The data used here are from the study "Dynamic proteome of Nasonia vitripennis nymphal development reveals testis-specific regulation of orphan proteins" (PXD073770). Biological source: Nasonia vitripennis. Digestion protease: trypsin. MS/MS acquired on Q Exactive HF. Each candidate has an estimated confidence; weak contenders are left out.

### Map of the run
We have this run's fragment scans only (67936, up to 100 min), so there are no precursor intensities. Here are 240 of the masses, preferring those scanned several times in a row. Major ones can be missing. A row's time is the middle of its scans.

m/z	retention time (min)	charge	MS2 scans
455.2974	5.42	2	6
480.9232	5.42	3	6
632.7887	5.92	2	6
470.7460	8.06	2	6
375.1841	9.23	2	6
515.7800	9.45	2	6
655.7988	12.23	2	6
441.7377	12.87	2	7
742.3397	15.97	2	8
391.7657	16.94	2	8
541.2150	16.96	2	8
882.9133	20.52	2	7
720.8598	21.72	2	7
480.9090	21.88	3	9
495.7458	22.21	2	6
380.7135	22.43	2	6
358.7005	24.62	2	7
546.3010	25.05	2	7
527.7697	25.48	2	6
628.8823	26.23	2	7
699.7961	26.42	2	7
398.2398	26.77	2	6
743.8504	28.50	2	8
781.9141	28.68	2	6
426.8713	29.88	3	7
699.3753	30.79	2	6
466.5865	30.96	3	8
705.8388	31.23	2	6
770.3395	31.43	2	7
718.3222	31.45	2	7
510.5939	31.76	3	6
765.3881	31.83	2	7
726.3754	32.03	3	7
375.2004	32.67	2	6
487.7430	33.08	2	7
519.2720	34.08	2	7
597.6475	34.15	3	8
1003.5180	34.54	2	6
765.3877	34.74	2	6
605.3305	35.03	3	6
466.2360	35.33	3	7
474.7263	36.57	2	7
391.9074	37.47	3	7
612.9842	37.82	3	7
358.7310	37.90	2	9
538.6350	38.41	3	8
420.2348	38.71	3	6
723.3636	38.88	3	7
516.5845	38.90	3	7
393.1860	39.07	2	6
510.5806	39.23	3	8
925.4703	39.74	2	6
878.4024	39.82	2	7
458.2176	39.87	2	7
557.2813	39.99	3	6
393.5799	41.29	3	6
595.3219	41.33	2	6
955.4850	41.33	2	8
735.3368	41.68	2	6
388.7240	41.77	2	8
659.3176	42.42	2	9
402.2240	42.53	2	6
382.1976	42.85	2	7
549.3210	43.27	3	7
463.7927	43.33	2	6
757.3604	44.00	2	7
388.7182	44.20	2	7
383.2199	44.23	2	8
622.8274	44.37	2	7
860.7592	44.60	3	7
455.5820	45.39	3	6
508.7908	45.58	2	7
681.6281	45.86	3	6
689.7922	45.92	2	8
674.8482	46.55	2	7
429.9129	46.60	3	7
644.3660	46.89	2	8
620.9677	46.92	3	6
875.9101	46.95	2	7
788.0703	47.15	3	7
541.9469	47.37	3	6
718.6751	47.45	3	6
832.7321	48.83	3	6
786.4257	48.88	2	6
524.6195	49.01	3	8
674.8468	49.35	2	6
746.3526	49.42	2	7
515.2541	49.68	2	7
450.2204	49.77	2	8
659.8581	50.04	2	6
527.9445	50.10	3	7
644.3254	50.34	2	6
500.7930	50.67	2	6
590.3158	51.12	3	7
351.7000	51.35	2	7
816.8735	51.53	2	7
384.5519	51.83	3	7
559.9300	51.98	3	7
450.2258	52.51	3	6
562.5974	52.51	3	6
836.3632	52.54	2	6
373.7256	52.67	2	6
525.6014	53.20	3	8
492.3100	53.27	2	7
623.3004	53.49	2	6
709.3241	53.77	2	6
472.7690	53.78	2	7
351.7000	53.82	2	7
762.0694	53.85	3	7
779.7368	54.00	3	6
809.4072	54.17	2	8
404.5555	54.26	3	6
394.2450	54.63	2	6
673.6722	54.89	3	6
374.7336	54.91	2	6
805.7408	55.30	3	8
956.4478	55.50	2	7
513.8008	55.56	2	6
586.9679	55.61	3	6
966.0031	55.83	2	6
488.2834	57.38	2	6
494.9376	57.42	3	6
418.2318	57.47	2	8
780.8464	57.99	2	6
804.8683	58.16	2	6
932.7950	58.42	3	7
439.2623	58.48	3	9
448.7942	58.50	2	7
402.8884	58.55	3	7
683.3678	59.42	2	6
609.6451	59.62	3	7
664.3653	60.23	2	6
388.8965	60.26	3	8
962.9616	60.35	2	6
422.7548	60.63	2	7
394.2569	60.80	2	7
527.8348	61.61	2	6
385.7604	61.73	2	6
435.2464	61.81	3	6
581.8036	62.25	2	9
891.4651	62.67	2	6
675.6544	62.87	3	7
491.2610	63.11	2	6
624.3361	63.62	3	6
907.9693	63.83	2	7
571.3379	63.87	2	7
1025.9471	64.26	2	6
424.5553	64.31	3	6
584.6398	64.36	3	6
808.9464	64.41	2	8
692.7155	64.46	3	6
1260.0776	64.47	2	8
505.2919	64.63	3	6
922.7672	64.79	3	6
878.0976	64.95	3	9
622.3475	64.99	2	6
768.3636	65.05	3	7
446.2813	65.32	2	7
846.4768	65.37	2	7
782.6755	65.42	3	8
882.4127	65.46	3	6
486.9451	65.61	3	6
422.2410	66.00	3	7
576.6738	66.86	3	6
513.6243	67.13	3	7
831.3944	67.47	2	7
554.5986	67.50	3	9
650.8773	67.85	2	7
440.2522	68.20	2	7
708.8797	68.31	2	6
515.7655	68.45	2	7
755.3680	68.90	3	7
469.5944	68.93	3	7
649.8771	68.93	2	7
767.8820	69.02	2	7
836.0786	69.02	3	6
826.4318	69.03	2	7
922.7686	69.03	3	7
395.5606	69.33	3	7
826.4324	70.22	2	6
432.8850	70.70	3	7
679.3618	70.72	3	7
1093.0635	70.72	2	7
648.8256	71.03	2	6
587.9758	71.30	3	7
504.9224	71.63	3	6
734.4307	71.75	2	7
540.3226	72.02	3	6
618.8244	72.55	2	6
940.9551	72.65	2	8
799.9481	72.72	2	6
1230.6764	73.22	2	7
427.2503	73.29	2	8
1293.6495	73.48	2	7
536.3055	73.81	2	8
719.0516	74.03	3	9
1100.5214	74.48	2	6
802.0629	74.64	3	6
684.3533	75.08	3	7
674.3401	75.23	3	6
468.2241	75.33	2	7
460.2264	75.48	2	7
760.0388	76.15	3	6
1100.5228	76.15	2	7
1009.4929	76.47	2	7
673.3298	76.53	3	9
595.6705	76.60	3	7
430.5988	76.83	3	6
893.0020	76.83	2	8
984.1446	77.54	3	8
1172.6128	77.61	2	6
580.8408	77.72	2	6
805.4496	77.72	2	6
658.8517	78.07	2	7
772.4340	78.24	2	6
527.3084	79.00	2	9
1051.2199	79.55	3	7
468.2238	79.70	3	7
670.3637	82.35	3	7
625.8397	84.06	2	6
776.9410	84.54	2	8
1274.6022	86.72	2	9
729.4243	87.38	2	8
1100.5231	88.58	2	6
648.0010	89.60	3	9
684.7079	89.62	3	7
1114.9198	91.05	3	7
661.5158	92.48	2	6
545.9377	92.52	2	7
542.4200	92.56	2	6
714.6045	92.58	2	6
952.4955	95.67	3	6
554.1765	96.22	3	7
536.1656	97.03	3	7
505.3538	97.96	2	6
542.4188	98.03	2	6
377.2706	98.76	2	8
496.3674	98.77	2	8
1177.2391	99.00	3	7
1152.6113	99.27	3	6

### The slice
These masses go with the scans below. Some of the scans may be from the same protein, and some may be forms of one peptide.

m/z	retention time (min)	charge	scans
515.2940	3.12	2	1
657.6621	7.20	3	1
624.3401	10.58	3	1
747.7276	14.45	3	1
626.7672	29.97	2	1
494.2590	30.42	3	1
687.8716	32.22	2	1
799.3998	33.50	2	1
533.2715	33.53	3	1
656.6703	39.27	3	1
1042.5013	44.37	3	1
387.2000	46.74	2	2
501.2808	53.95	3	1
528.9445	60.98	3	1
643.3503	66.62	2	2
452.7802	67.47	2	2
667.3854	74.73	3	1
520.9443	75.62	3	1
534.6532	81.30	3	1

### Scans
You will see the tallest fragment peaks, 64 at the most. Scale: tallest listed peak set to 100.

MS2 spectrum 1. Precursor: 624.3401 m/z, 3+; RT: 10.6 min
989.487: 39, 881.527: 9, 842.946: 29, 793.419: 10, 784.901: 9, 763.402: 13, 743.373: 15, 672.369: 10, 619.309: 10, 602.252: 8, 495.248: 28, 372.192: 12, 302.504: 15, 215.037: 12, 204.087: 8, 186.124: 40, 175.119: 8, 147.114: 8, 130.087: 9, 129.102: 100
Annotation: {"y1 +K": 147.11, "y7": 763.40, "y9 +PE": 989.49, "y9++": 495.25, "y14++": 793.42, "y15++ +V": 842.95, "b2 +GK": 186.12, "b8": 881.53, "y1-H2O": 129.10, "y1-NH3": 130.09, "y14-NH3++": 784.90}
Assignment: GKVQDKPKPESLSQSNK as its M+1 isotope 90%

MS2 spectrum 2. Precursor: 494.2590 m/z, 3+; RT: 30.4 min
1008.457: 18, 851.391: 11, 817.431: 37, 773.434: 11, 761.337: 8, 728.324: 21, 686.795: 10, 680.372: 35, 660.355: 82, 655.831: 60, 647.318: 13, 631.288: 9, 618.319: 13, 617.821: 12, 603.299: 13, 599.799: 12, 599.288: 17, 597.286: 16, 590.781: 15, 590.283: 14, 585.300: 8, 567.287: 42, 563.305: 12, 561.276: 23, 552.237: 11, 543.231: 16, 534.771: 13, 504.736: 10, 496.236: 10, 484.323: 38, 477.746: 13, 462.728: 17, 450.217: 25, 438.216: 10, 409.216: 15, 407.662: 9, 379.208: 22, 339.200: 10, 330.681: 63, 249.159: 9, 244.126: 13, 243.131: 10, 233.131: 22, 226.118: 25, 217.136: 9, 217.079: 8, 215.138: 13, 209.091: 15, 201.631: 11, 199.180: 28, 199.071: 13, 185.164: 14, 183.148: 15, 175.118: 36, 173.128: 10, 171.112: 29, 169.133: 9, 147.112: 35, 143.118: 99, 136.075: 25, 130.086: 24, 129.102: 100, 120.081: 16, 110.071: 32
Annotation: {"y1 +R": 175.12, "y3 +SF": 409.22, "y5 +SA": 567.29, "y6 +I": 680.37, "y7 +H": 817.43, "y8++ +H": 477.75, "y9++ +N": 534.77, "y10++ +E": 599.29, "y11++ +L": 655.83, "b2 +AV": 171.11, "y10-H2O++": 590.28, "y10-NH3++": 590.78, "b6-NH3": 647.32, "a2": 143.12, "H immonium": 110.07, "F immonium": 120.08}
Assignment: AVLENHHISASFR 99%

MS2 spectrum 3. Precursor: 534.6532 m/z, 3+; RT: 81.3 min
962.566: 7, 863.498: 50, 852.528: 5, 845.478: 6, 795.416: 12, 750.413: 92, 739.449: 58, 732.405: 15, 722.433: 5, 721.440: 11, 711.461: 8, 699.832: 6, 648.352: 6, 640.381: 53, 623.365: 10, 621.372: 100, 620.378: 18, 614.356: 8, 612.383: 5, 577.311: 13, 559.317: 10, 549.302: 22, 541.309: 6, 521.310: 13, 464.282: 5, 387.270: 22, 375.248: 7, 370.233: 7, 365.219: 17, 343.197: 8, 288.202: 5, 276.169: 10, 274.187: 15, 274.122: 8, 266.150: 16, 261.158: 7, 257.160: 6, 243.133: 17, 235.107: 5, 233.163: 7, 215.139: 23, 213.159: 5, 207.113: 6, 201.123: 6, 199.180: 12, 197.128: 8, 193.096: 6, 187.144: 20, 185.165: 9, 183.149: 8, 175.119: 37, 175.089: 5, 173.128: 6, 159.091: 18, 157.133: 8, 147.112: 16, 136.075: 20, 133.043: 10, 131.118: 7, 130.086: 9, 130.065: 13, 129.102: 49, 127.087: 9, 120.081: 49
Annotation: {"y1 +R": 175.12, "y2 +V": 274.19, "y3 +L": 387.27, "y5 +SF": 621.37, "y6 +E": 750.41, "y7 +L": 863.50, "y8 +V": 962.57, "y11++ +PPA": 614.36, "b2 +FK": 276.17, "b6": 640.38, "b7 +V": 739.45, "b8 +L": 852.53, "y2-NH3": 257.16, "y6-H2O": 732.41, "b7-H2O": 721.44, "a6": 612.38, "int. VL-CO": 185.17, "int. VP": 197.13, "int. SF-CO": 207.11, "int. VL": 213.16, "int. LE-CO": 215.14, "int. FL-CO": 233.16, "int. SF": 235.11, "int. LE": 243.13, "int. FL": 261.16, "int. PPA": 266.15, "int. VPPA": 365.22, "F immonium": 120.08}
Assignment: FKVPPAVLESFLVR 98%

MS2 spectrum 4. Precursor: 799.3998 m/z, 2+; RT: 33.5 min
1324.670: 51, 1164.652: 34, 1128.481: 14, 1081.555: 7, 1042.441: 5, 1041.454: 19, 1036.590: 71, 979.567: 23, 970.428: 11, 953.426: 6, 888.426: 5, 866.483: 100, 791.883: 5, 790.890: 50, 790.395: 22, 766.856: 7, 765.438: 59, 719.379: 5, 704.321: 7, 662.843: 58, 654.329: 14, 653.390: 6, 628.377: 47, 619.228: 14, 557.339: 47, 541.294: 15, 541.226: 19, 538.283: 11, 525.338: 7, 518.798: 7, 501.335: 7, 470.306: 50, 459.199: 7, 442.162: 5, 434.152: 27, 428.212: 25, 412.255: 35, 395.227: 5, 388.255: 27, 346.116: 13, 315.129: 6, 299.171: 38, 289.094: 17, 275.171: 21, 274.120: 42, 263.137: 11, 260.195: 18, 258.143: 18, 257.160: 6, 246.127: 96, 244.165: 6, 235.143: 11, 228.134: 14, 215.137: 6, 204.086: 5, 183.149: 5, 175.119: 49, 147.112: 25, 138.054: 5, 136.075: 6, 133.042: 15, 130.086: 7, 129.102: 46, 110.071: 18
Annotation: {"y1 +R": 175.12, "y4 +PVV": 470.31, "y5 +S": 557.34, "y6 +A": 628.38, "y7 +H": 765.44, "y8 +T": 866.48, "y9 +I": 979.57, "y10 +G": 1036.59, "y10++": 518.80, "y11 +Q": 1164.65, "y12 +C(cam)": 1324.67, "y12++": 662.84, "y13++ +I": 719.38, "b2 +C(cam)I": 274.12, "b3 +C(cam)": 434.15, "b5 +QG": 619.23, "b8 +ITH": 970.43, "b9 +A": 1041.45, "b10 +S": 1128.48, "y2-NH3": 257.16, "y12-NH3++": 654.33, "a1": 133.04, "a2": 246.13, "prec-H2O++": 790.40, "prec-NH3++": 790.89, "int. IT": 215.14, "int. C(cam)Q": 289.09, "int. QGI": 299.17, "int. C(cam)QG": 346.12, "int. IC(cam)QG": 459.20, "H immonium": 110.07}
Assignment: C(cam)IC(cam)QGITHASPVVR 99%

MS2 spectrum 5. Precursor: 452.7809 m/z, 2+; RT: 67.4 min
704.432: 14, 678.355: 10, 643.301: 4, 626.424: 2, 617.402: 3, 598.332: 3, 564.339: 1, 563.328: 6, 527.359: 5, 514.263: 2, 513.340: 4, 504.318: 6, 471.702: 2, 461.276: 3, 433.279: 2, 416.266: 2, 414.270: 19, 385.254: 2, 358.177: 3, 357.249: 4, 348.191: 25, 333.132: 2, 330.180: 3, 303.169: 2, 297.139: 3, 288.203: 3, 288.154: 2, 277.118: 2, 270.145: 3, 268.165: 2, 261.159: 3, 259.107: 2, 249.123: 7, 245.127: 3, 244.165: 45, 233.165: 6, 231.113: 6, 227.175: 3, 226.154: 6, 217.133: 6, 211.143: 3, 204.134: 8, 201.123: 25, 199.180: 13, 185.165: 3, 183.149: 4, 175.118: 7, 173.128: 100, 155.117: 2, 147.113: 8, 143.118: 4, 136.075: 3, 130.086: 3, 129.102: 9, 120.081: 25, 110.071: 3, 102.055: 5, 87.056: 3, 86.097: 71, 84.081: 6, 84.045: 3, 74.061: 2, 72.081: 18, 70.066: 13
Annotation: {"y1 +K": 147.11, "y2 +P": 244.17, "y3 +I": 357.25, "y4 +F": 504.32, "y5 +I": 617.40, "y6 +S": 704.43, "b2 +SL": 201.12, "b3 +S": 288.15, "y1-H2O": 129.10, "y1-NH3": 130.09, "y2-H2O": 226.15, "b3-H2O": 270.15, "a2": 173.13, "int. IP-CO": 183.15, "int. IP": 211.14, "int. IF-CO": 233.17, "int. IF": 261.16, "int. SIF-H2O": 330.18, "int. SIF": 348.19, "int. LSIF": 461.28, "P immonium": 70.07, "K-NH3 immonium": 84.08, "L/I immonium": 86.10, "F immonium": 120.08}
Assignment: SLSIFIPK 99%

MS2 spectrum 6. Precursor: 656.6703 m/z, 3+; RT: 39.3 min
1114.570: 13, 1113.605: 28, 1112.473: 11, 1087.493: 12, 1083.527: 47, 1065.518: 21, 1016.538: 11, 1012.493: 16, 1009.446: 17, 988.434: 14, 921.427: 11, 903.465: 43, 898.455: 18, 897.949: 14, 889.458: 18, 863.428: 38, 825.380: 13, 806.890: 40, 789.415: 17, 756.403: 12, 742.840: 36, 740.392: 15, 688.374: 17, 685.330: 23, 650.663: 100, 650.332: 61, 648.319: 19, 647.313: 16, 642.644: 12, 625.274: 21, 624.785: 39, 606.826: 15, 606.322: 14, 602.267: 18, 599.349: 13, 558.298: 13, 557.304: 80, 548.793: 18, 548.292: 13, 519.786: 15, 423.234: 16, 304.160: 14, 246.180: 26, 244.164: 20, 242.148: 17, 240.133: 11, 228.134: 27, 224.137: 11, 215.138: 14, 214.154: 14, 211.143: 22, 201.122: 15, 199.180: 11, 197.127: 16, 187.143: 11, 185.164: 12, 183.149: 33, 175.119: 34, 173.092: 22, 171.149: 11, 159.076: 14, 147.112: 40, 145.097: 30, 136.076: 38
Annotation: {"y1 +R": 175.12, "y3 +FT": 423.23, "y8": 921.43, "y11++ +YER": 685.33, "y12++ +D": 742.84, "y13++ +K": 806.89, "y14++ +I": 863.43, "b2 +QL": 242.15, "b2-H2O": 224.14, "b10-H2O++": 606.83, "a2": 214.15, "prec-H2O+++": 650.33, "prec-NH3+++": 650.66, "Y immonium": 136.08}
Assignment: QLIKDYERPSQADFTR as its M+1 isotope 90%

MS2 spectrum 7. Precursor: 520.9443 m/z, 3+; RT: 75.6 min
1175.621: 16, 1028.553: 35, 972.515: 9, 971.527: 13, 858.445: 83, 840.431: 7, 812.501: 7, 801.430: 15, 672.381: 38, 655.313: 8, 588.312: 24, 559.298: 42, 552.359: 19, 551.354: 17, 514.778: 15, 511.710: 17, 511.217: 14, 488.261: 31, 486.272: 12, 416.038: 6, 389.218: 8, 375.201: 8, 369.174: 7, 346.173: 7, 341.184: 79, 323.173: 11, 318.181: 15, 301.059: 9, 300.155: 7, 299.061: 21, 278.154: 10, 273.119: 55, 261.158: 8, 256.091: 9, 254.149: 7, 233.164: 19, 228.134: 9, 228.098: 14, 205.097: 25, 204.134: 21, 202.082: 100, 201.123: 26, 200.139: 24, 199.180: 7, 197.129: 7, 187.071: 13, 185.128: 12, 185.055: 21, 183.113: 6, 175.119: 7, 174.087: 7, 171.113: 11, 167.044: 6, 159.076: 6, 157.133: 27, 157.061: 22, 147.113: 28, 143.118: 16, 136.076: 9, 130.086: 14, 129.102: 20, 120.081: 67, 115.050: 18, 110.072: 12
Annotation: {"y1 +K": 147.11, "y2 +G": 204.13, "y4 +FH": 488.26, "y5 +A": 559.30, "y6 +L": 672.38, "y7 +E": 801.43, "y8 +G": 858.45, "y9 +L": 971.53, "y9++": 486.27, "y10 +G": 1028.55, "y10++": 514.78, "y11 +F": 1175.62, "y11++": 588.31, "b2 +SN": 202.08, "b3 +A": 273.12, "y1-H2O": 129.10, "y1-NH3": 130.09, "y8-H2O": 840.43, "b2-NH3": 185.06, "b3-NH3": 256.09, "b4-NH3": 369.17, "a2": 174.09, "int. GL-CO": 143.12, "int. AI-CO": 157.13, "int. GE-CO": 159.08, "int. GL": 171.11, "int. AI": 185.13, "int. GE": 187.07, "int. FG": 205.10, "int. GLG": 228.13, "int. IF-CO": 233.16, "int. IF": 261.16, "int. LGE": 300.16, "int. IFG": 318.18, "int. FGLG": 375.20, "int. AIFG": 389.22, "H immonium": 110.07, "F immonium": 120.08}
Assignment: SNAIFGLGELAFHGK 99%

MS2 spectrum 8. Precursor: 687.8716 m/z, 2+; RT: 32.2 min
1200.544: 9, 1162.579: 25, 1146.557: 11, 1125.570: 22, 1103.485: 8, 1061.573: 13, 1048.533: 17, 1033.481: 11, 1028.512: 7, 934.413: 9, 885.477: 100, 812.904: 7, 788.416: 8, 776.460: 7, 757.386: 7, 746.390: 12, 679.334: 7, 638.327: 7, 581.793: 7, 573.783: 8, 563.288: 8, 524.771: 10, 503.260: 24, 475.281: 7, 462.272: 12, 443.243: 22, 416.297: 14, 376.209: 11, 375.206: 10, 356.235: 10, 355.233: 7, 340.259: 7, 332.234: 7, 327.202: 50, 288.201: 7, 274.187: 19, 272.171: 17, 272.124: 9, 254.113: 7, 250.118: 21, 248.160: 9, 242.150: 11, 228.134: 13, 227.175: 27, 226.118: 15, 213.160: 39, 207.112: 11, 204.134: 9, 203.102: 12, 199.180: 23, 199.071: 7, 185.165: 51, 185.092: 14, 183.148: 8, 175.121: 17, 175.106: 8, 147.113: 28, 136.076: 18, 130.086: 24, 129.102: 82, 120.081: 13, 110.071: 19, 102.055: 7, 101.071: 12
Annotation: {"y1 +K": 147.11, "y3 +IR": 416.30, "y6 +QED": 788.42, "y7 +P": 885.48, "y7++": 443.24, "y8 +Y": 1048.53, "y8++": 524.77, "y9 +N": 1162.58, "y9++": 581.79, "y10++ +L": 638.33, "b2 +VL": 213.16, "b3 +N": 327.20, "y1-H2O": 129.10, "y1-NH3": 130.09, "a2": 185.17, "Q immonium": 101.07, "E immonium": 102.06, "Y immonium": 136.08}
Assignment: VLNYPQEDIRK 99%
Another precursor seems to contribute: LIIVEDEGDGKGK, charge 2, m/z 686.87; its peaks: y2 204.13, b2 227.18, b3 340.26, y9 934.41, y10 1033.48, y11 1146.56

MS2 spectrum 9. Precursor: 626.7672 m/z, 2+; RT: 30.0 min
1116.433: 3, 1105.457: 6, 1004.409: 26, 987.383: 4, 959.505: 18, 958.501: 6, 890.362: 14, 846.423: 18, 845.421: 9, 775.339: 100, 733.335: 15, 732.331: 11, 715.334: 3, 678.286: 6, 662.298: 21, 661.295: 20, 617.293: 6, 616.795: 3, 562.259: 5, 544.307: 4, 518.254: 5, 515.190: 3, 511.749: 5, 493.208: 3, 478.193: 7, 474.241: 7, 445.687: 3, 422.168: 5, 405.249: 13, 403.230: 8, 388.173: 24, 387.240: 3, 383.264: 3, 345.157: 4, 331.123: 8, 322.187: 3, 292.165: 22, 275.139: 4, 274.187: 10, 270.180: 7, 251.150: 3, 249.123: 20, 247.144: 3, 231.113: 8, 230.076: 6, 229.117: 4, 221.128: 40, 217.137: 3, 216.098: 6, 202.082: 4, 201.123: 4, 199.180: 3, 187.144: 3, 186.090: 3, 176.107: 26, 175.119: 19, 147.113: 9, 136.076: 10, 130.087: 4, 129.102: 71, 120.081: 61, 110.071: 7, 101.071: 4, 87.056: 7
Annotation: {"y1 +R": 175.12, "y2 +V": 274.19, "y3 +E": 403.23, "y4 +D": 518.25, "y5 +C(cam)": 678.29, "y6 +P": 775.34, "y6++": 388.17, "y7 +D": 890.36, "y7++": 445.69, "y8 +N": 1004.41, "y9 +T": 1105.46, "b2 +FT": 249.12, "b4 +ND": 478.19, "y8-NH3": 987.38, "b2-H2O": 231.11, "b3-H2O": 345.16, "a2": 221.13, "int. EV-CO": 201.12, "int. ND-CO": 202.08, "int. TN": 216.10, "int. EV": 229.12, "int. ND": 230.08, "int. TND": 331.12, "N immonium": 87.06, "F immonium": 120.08}
Assignment: FTNDPC(cam)DEVR 99%
Another precursor seems to contribute: YKIIAPAAC(cam)DK, charge 2, m/z 625.33; its peaks: y1 147.11, b2 292.17, b3 405.25, y3 422.17, y4 493.21, y6 661.30, y7 732.33, y8 845.42, y9 958.50

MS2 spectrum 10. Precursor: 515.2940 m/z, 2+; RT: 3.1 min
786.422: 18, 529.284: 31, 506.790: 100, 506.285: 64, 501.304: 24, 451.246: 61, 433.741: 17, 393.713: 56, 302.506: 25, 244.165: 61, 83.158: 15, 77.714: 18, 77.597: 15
Annotation: {"y2 +PK": 244.17, "y4 +EK": 501.30, "b4": 529.28, "b6 +EK": 786.42, "b6++": 393.71, "prec-H2O++": 506.29}
Assignment: RRTDEKPK 90%

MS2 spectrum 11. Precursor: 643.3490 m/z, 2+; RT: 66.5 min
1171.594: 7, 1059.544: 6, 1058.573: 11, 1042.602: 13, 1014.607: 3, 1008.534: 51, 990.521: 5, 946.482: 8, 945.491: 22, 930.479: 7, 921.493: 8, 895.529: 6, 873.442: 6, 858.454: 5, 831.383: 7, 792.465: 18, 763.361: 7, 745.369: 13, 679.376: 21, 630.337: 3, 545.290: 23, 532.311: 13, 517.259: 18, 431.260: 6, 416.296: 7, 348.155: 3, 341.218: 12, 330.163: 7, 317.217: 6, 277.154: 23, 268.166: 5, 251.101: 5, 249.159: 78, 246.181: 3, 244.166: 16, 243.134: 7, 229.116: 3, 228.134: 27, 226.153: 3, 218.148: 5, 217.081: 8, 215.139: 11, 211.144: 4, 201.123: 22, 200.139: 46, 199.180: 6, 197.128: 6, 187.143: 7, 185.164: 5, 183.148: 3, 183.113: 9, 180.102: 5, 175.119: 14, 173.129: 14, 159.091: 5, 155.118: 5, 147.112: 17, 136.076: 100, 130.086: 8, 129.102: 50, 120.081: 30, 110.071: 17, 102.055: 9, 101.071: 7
Annotation: {"y1 +K": 147.11, "y2 +V": 246.18, "y3 +A": 317.22, "y4 +N": 431.26, "y5 +T": 532.31, "y6 +F": 679.38, "y7 +L": 792.47, "y8 +E": 921.49, "y9 +S": 1008.53, "y10 +Y": 1171.59, "b2 +LY": 277.15, "y1-H2O": 129.10, "y1-NH3": 130.09, "y9-H2O": 990.52, "a2": 249.16, "int. EL-CO": 215.14, "int. SE": 217.08, "int. EL": 243.13, "int. YS": 251.10, "int. SEL": 330.16, "E immonium": 102.06, "F immonium": 120.08, "Y immonium": 136.08}
Assignment: LYSELFTNAVK as its M+1 isotope 90%
Another precursor seems to contribute: NLLSLAEPSVDK, charge 2, m/z 643.35; its peaks: b2 228.13, b3 341.22, y5 545.29, y7 745.37, y8 858.45, y9 945.49, y10 1058.57

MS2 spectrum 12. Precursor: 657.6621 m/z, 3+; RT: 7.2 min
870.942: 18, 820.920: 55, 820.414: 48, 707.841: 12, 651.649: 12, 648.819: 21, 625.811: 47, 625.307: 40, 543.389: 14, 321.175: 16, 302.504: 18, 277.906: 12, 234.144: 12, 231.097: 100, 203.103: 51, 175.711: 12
Annotation: {"y2 +SK": 234.14, "y3 +S": 321.18, "y15++": 820.41, "y16++ +T": 870.94, "b2 +TE": 231.10, "b13++": 707.84, "a2": 203.10, "y15++ iso1": 820.92}
Assignment: TETPKTQEKENAGHVSSK 90%

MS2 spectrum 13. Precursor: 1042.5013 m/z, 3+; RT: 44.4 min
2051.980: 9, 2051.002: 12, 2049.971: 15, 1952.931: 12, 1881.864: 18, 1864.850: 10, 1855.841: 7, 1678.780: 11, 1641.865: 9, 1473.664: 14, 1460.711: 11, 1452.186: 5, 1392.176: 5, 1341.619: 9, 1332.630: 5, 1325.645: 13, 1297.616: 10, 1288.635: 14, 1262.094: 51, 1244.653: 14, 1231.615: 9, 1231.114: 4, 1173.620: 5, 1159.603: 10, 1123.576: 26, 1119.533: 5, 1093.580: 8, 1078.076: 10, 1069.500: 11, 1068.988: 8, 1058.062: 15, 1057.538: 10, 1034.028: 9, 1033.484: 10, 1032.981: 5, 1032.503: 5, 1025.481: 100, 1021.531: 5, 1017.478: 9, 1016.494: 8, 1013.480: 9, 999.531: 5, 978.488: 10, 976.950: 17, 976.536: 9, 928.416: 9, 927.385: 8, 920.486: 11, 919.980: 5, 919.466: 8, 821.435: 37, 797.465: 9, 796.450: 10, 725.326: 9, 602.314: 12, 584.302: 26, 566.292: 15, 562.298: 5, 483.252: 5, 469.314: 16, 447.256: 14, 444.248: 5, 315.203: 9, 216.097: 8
Annotation: {"y4": 447.26, "y11": 1123.58, "y11++": 562.30, "y13 +SD": 1325.65, "y19": 1855.84, "y19++": 928.42, "y20 +P": 1952.93, "y20++": 976.95, "y21 +P": 2049.97, "y21++": 1025.48, "y22++ +S": 1068.99, "y23++ +T": 1119.53, "y26++ +PST": 1262.09, "y27++ +A": 1297.62, "b5": 444.25, "b7 +SA": 602.31, "y21-H2O++": 1016.49, "y28-NH3++": 1332.63, "b7-H2O": 584.30, "int. QS": 216.10}
Assignment: ATGLTSAPSTTSPPPGGGFDSDGPQSHAVATQK as its M+1 isotope 90%

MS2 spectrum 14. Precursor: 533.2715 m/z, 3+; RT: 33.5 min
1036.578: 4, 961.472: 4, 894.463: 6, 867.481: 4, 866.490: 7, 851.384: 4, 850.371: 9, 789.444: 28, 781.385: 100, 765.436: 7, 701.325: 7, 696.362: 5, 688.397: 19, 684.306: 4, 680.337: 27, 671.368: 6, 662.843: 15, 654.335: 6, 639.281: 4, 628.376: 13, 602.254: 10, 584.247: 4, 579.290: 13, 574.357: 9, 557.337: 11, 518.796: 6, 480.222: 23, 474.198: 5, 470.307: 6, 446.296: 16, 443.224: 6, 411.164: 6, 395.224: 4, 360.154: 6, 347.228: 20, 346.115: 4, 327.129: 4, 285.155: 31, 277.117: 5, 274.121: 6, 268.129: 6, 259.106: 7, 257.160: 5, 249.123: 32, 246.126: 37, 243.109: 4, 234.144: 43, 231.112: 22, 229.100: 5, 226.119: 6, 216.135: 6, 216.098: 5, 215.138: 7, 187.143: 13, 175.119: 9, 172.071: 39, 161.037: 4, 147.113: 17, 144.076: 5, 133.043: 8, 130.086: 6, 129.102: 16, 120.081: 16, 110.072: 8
Same neutral mass as scan 4, at another charge and at about the same time. Recurring here: scan 4's y4, y5, y6, y7, y8, y10, y10++ and y12++.
Annotation: {"y1 +R": 175.12, "y4 +PVV": 470.31, "y5 +S": 557.34, "y6 +A": 628.38, "y7 +H": 765.44, "y8 +T": 866.49, "y10 +GI": 1036.58, "y10++": 518.80, "y12++ +C(cam)Q": 662.84, "b2 +C(cam)I": 274.12, "y2-NH3": 257.16, "y12-NH3++": 654.34, "a1": 133.04, "a2": 246.13, "H immonium": 110.07}
Assignment: C(cam)IC(cam)QGITHASPVVR 99%
Another precursor seems to contribute: EFTNQVISK, charge 2, m/z 533.28; its peaks: y1 147.11, y2 234.14, b2 277.12, y3 347.23, y4 446.30, y5 574.36, y6 688.40, y7 789.44

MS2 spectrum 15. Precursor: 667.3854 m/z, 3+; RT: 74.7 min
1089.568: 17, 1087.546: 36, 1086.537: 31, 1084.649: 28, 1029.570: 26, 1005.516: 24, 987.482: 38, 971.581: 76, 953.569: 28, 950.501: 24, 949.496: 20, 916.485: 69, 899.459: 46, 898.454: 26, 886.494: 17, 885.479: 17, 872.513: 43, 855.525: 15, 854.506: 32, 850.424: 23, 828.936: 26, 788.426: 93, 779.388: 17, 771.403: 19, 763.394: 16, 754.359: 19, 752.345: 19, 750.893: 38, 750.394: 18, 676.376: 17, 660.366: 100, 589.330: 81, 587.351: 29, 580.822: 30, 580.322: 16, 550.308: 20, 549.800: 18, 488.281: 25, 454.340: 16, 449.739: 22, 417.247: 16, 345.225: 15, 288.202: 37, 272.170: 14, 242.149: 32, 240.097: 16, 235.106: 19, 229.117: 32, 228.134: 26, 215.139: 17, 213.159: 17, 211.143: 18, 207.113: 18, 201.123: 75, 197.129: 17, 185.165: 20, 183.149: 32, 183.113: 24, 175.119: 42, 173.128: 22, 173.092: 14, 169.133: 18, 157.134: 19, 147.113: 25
Annotation: {"y1 +R": 175.12, "y2 +L": 288.20, "y3 +E": 417.25, "y4 +A": 488.28, "y5 +T": 589.33, "y6 +A": 660.37, "y7 +Q": 788.43, "y8 +Q": 916.49, "y9 +I": 1029.57, "b4": 454.34, "b8": 872.51, "b9 +V": 971.58, "b10 +I": 1084.65, "y7-NH3": 771.40, "y8-NH3": 899.46, "y8-H2O++": 449.74, "b3-H2O++": 169.13, "b8-H2O": 854.51, "b9-H2O": 953.57, "int. AT": 173.09, "int. VT-CO": 173.13, "int. VT-H2O": 183.11, "int. LV-CO": 185.17, "int. VT": 201.12, "int. LV": 213.16, "int. IQ": 242.15}
Assignment: KLLVTDTTVIQQATAELR 99%

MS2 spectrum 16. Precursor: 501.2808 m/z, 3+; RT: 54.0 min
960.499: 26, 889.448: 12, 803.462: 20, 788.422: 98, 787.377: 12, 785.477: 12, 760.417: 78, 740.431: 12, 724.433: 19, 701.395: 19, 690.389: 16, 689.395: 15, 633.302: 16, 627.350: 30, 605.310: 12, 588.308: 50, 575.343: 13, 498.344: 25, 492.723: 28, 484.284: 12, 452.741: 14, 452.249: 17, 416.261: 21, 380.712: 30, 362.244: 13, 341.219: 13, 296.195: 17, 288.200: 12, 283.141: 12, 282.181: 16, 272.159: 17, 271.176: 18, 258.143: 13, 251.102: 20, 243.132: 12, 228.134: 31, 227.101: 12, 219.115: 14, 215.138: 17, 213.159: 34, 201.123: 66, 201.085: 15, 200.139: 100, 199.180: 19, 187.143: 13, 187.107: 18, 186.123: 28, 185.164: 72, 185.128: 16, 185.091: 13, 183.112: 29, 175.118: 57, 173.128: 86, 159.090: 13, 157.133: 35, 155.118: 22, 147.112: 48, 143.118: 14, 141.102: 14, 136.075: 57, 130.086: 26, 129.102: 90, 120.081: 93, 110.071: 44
Annotation: {"y1 +K": 147.11, "y3 +KS": 362.24, "y7": 760.42, "y7++": 380.71, "y9 +AE": 960.50, "b2 +NL": 228.13, "b3 +L": 341.22, "y1-H2O": 129.10, "y1-NH3": 130.09, "a2": 200.14, "int. SLA": 272.16}
Assignment: NLLSLAEPSVDKSK as its M+1 isotope 99%

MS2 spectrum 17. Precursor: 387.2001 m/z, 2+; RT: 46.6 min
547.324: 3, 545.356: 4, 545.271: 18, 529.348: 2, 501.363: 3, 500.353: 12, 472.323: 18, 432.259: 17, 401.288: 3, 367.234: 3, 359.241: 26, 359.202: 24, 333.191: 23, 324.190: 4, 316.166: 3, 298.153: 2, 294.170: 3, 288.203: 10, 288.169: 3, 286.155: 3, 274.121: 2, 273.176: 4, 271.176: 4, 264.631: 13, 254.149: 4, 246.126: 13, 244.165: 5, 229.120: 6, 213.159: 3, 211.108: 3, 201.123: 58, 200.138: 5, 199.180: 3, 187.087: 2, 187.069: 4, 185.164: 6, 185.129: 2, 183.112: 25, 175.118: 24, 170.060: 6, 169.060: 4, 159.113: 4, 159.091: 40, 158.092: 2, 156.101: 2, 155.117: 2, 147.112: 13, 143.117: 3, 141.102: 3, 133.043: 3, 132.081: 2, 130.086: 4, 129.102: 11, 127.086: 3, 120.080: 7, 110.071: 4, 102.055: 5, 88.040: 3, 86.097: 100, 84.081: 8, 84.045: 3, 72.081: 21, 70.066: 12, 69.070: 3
Annotation: nothing assigned
Assignment: unassigned

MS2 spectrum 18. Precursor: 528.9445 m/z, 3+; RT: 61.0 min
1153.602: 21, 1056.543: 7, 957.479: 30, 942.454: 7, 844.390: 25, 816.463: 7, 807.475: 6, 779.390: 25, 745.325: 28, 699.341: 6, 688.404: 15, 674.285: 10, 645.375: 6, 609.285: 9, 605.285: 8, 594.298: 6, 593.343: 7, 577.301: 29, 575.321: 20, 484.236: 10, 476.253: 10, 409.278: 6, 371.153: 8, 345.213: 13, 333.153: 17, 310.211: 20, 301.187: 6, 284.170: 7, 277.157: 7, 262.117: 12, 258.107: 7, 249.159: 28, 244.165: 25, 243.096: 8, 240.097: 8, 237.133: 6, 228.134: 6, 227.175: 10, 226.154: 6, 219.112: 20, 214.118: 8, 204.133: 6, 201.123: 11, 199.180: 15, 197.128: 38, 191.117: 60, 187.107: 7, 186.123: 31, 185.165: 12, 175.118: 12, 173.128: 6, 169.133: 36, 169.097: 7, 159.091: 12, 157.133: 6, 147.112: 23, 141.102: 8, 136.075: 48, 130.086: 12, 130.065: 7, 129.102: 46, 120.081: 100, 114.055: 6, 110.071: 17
Annotation: {"y1 +K": 147.11, "y2 +H": 284.17, "y5 +C(cam)ET": 674.29, "y6 +A": 745.33, "y7 +V": 844.39, "y8 +L": 957.48, "y9 +V": 1056.54, "y10 +P": 1153.60, "y10++": 577.30, "b2 +AF": 219.11, "b3 +N": 333.15, "y1-H2O": 129.10, "y1-NH3": 130.09, "a2": 191.12, "int. PVL": 310.21, "int. VPVL": 409.28, "H immonium": 110.07, "F immonium": 120.08}
Assignment: AFNVPVLVAC(cam)ETHK 99%

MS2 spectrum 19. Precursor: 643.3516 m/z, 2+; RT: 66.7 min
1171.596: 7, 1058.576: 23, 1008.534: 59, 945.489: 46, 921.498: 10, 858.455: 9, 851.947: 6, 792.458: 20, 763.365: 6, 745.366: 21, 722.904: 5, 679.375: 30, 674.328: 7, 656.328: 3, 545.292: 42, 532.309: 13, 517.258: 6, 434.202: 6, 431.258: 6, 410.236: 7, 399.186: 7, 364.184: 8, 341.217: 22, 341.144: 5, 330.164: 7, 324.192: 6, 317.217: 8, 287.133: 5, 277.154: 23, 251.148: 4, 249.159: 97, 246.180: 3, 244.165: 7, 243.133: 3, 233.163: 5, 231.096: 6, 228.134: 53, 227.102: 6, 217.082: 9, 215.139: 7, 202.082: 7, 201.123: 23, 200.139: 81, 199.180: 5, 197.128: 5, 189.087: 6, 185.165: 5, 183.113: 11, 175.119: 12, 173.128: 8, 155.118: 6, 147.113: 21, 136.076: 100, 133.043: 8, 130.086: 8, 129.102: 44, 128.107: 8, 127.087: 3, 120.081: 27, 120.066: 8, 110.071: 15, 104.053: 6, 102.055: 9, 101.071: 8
Annotation: {"y1 +K": 147.11, "y5": 545.29, "y6 +E": 674.33, "y7 +A": 745.37, "y8 +L": 858.46, "y9 +S": 945.49, "y10 +L": 1058.58, "b2 +NL": 228.13, "b3 +L": 341.22, "y1-H2O": 129.10, "y1-NH3": 130.09, "y6-H2O": 656.33, "y7-H2O++": 364.18, "b3-NH3": 324.19, "b4-H2O": 410.24, "a2": 200.14, "int. PSVD": 399.19, "E immonium": 102.06}
Assignment: NLLSLAEPSVDK 99%

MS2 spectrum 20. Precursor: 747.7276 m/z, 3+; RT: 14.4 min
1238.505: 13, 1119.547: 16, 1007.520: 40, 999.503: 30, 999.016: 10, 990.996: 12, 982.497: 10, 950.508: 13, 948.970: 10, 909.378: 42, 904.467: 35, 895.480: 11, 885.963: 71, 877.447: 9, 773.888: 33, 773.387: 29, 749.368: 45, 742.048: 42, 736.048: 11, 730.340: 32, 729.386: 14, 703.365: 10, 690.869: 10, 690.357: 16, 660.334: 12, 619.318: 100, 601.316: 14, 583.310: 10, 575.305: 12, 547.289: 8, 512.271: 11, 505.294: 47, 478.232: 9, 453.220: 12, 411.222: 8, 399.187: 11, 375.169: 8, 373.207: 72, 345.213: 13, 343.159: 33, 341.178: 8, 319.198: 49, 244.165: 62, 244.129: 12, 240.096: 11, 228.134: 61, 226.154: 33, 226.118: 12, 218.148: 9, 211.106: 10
Annotation: {"y2 +PK": 244.17, "y3 +T": 345.21, "y5 +TE": 575.31, "y8 +SNK": 904.47, "y10 +SQ": 1119.55, "y12++ +SL": 660.33, "y14++ +PE": 773.39, "y16++ +PK": 885.96, "y18++ +DK": 1007.52, "b2 +VQ": 228.13, "b3 +D": 343.16, "b17++": 948.97, "b18++ +T": 999.50, "y2-H2O": 226.15, "y16-NH3++": 877.45, "y18-NH3++": 999.02, "b2-NH3": 211.11, "b18-NH3++": 991.00, "prec-NH3+++": 742.05, "int. DK": 244.13, "int. DKP": 341.18, "y14++ iso1": 773.89}
Assignment: VQDKPKPESLSQSNKTETPK 99%

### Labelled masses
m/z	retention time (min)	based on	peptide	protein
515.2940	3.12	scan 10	RRTDEKPK	Phosphodiesterase (A0A7M7M1P5)
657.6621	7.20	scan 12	TETPKTQEKENAGHVSSK	Translation initiation factor eIF2B subunit delta (A0A7M7H7M7)
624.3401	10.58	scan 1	GKVQDKPKPESLSQSNK as its M+1 isotope	Translation initiation factor eIF2B subunit delta (A0A7M7H7M7)
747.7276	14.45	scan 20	VQDKPKPESLSQSNKTETPK	Translation initiation factor eIF2B subunit delta (A0A7M7H7M7)
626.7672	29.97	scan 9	FTNDPC(cam)DEVR	Importin N-terminal domain-containing protein (A0A7M7G6M4)
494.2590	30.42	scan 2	AVLENHHISASFR	Phosphodiesterase (A0A7M7M1P5)
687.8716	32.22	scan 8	VLNYPQEDIRK	Importin N-terminal domain-containing protein (A0A7M7G6M4)
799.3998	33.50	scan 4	C(cam)IC(cam)QGITHASPVVR	Importin N-terminal domain-containing protein (A0A7M7G6M4)
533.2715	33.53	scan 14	C(cam)IC(cam)QGITHASPVVR	Importin N-terminal domain-containing protein (A0A7M7G6M4)
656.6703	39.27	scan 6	QLIKDYERPSQADFTR as its M+1 isotope	Translation initiation factor eIF2B subunit delta (A0A7M7H7M7)
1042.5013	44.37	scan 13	ATGLTSAPSTTSPPPGGGFDSDGPQSHAVATQK as its M+1 isotope	Phosphodiesterase (A0A7M7M1P5)
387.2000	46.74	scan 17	not assigned	-
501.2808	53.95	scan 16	NLLSLAEPSVDKSK as its M+1 isotope	Phosphodiesterase (A0A7M7M1P5)
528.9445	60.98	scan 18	AFNVPVLVAC(cam)ETHK	Translation initiation factor eIF2B subunit delta (A0A7M7H7M7)
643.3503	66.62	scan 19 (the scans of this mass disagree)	NLLSLAEPSVDK	Phosphodiesterase (A0A7M7M1P5)
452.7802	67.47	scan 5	SLSIFIPK	Importin N-terminal domain-containing protein (A0A7M7G6M4)
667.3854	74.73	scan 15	KLLVTDTTVIQQATAELR	Importin N-terminal domain-containing protein (A0A7M7G6M4)
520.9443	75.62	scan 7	SNAIFGLGELAFHGK	Importin N-terminal domain-containing protein (A0A7M7G6M4)
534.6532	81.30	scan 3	FKVPPAVLESFLVR	Phosphodiesterase (A0A7M7M1P5)

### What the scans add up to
- Scans 1, 6, 12, 18 and 20: 5 peptides of Translation initiation factor eIF2B subunit delta (A0A7M7H7M7). These scans cover residues 189-223, 384-399 and 578-591 of its 675 residues.
- Scans 2, 3, 10, 13, 16 and 19: 6 peptides of Phosphodiesterase (A0A7M7M1P5). These scans cover residues 280-312, 378-385, 461-474, 554-566 and 612-625 of its 791 residues.
- Scans 4, 5, 7, 8, 9, 14 and 15: 6 peptides of Importin N-terminal domain-containing protein (100121570, A0A7M7G6M4). These scans cover residues 7-24, 391-404, 711-721, 749-756 and 910-934 of its 1082 residues.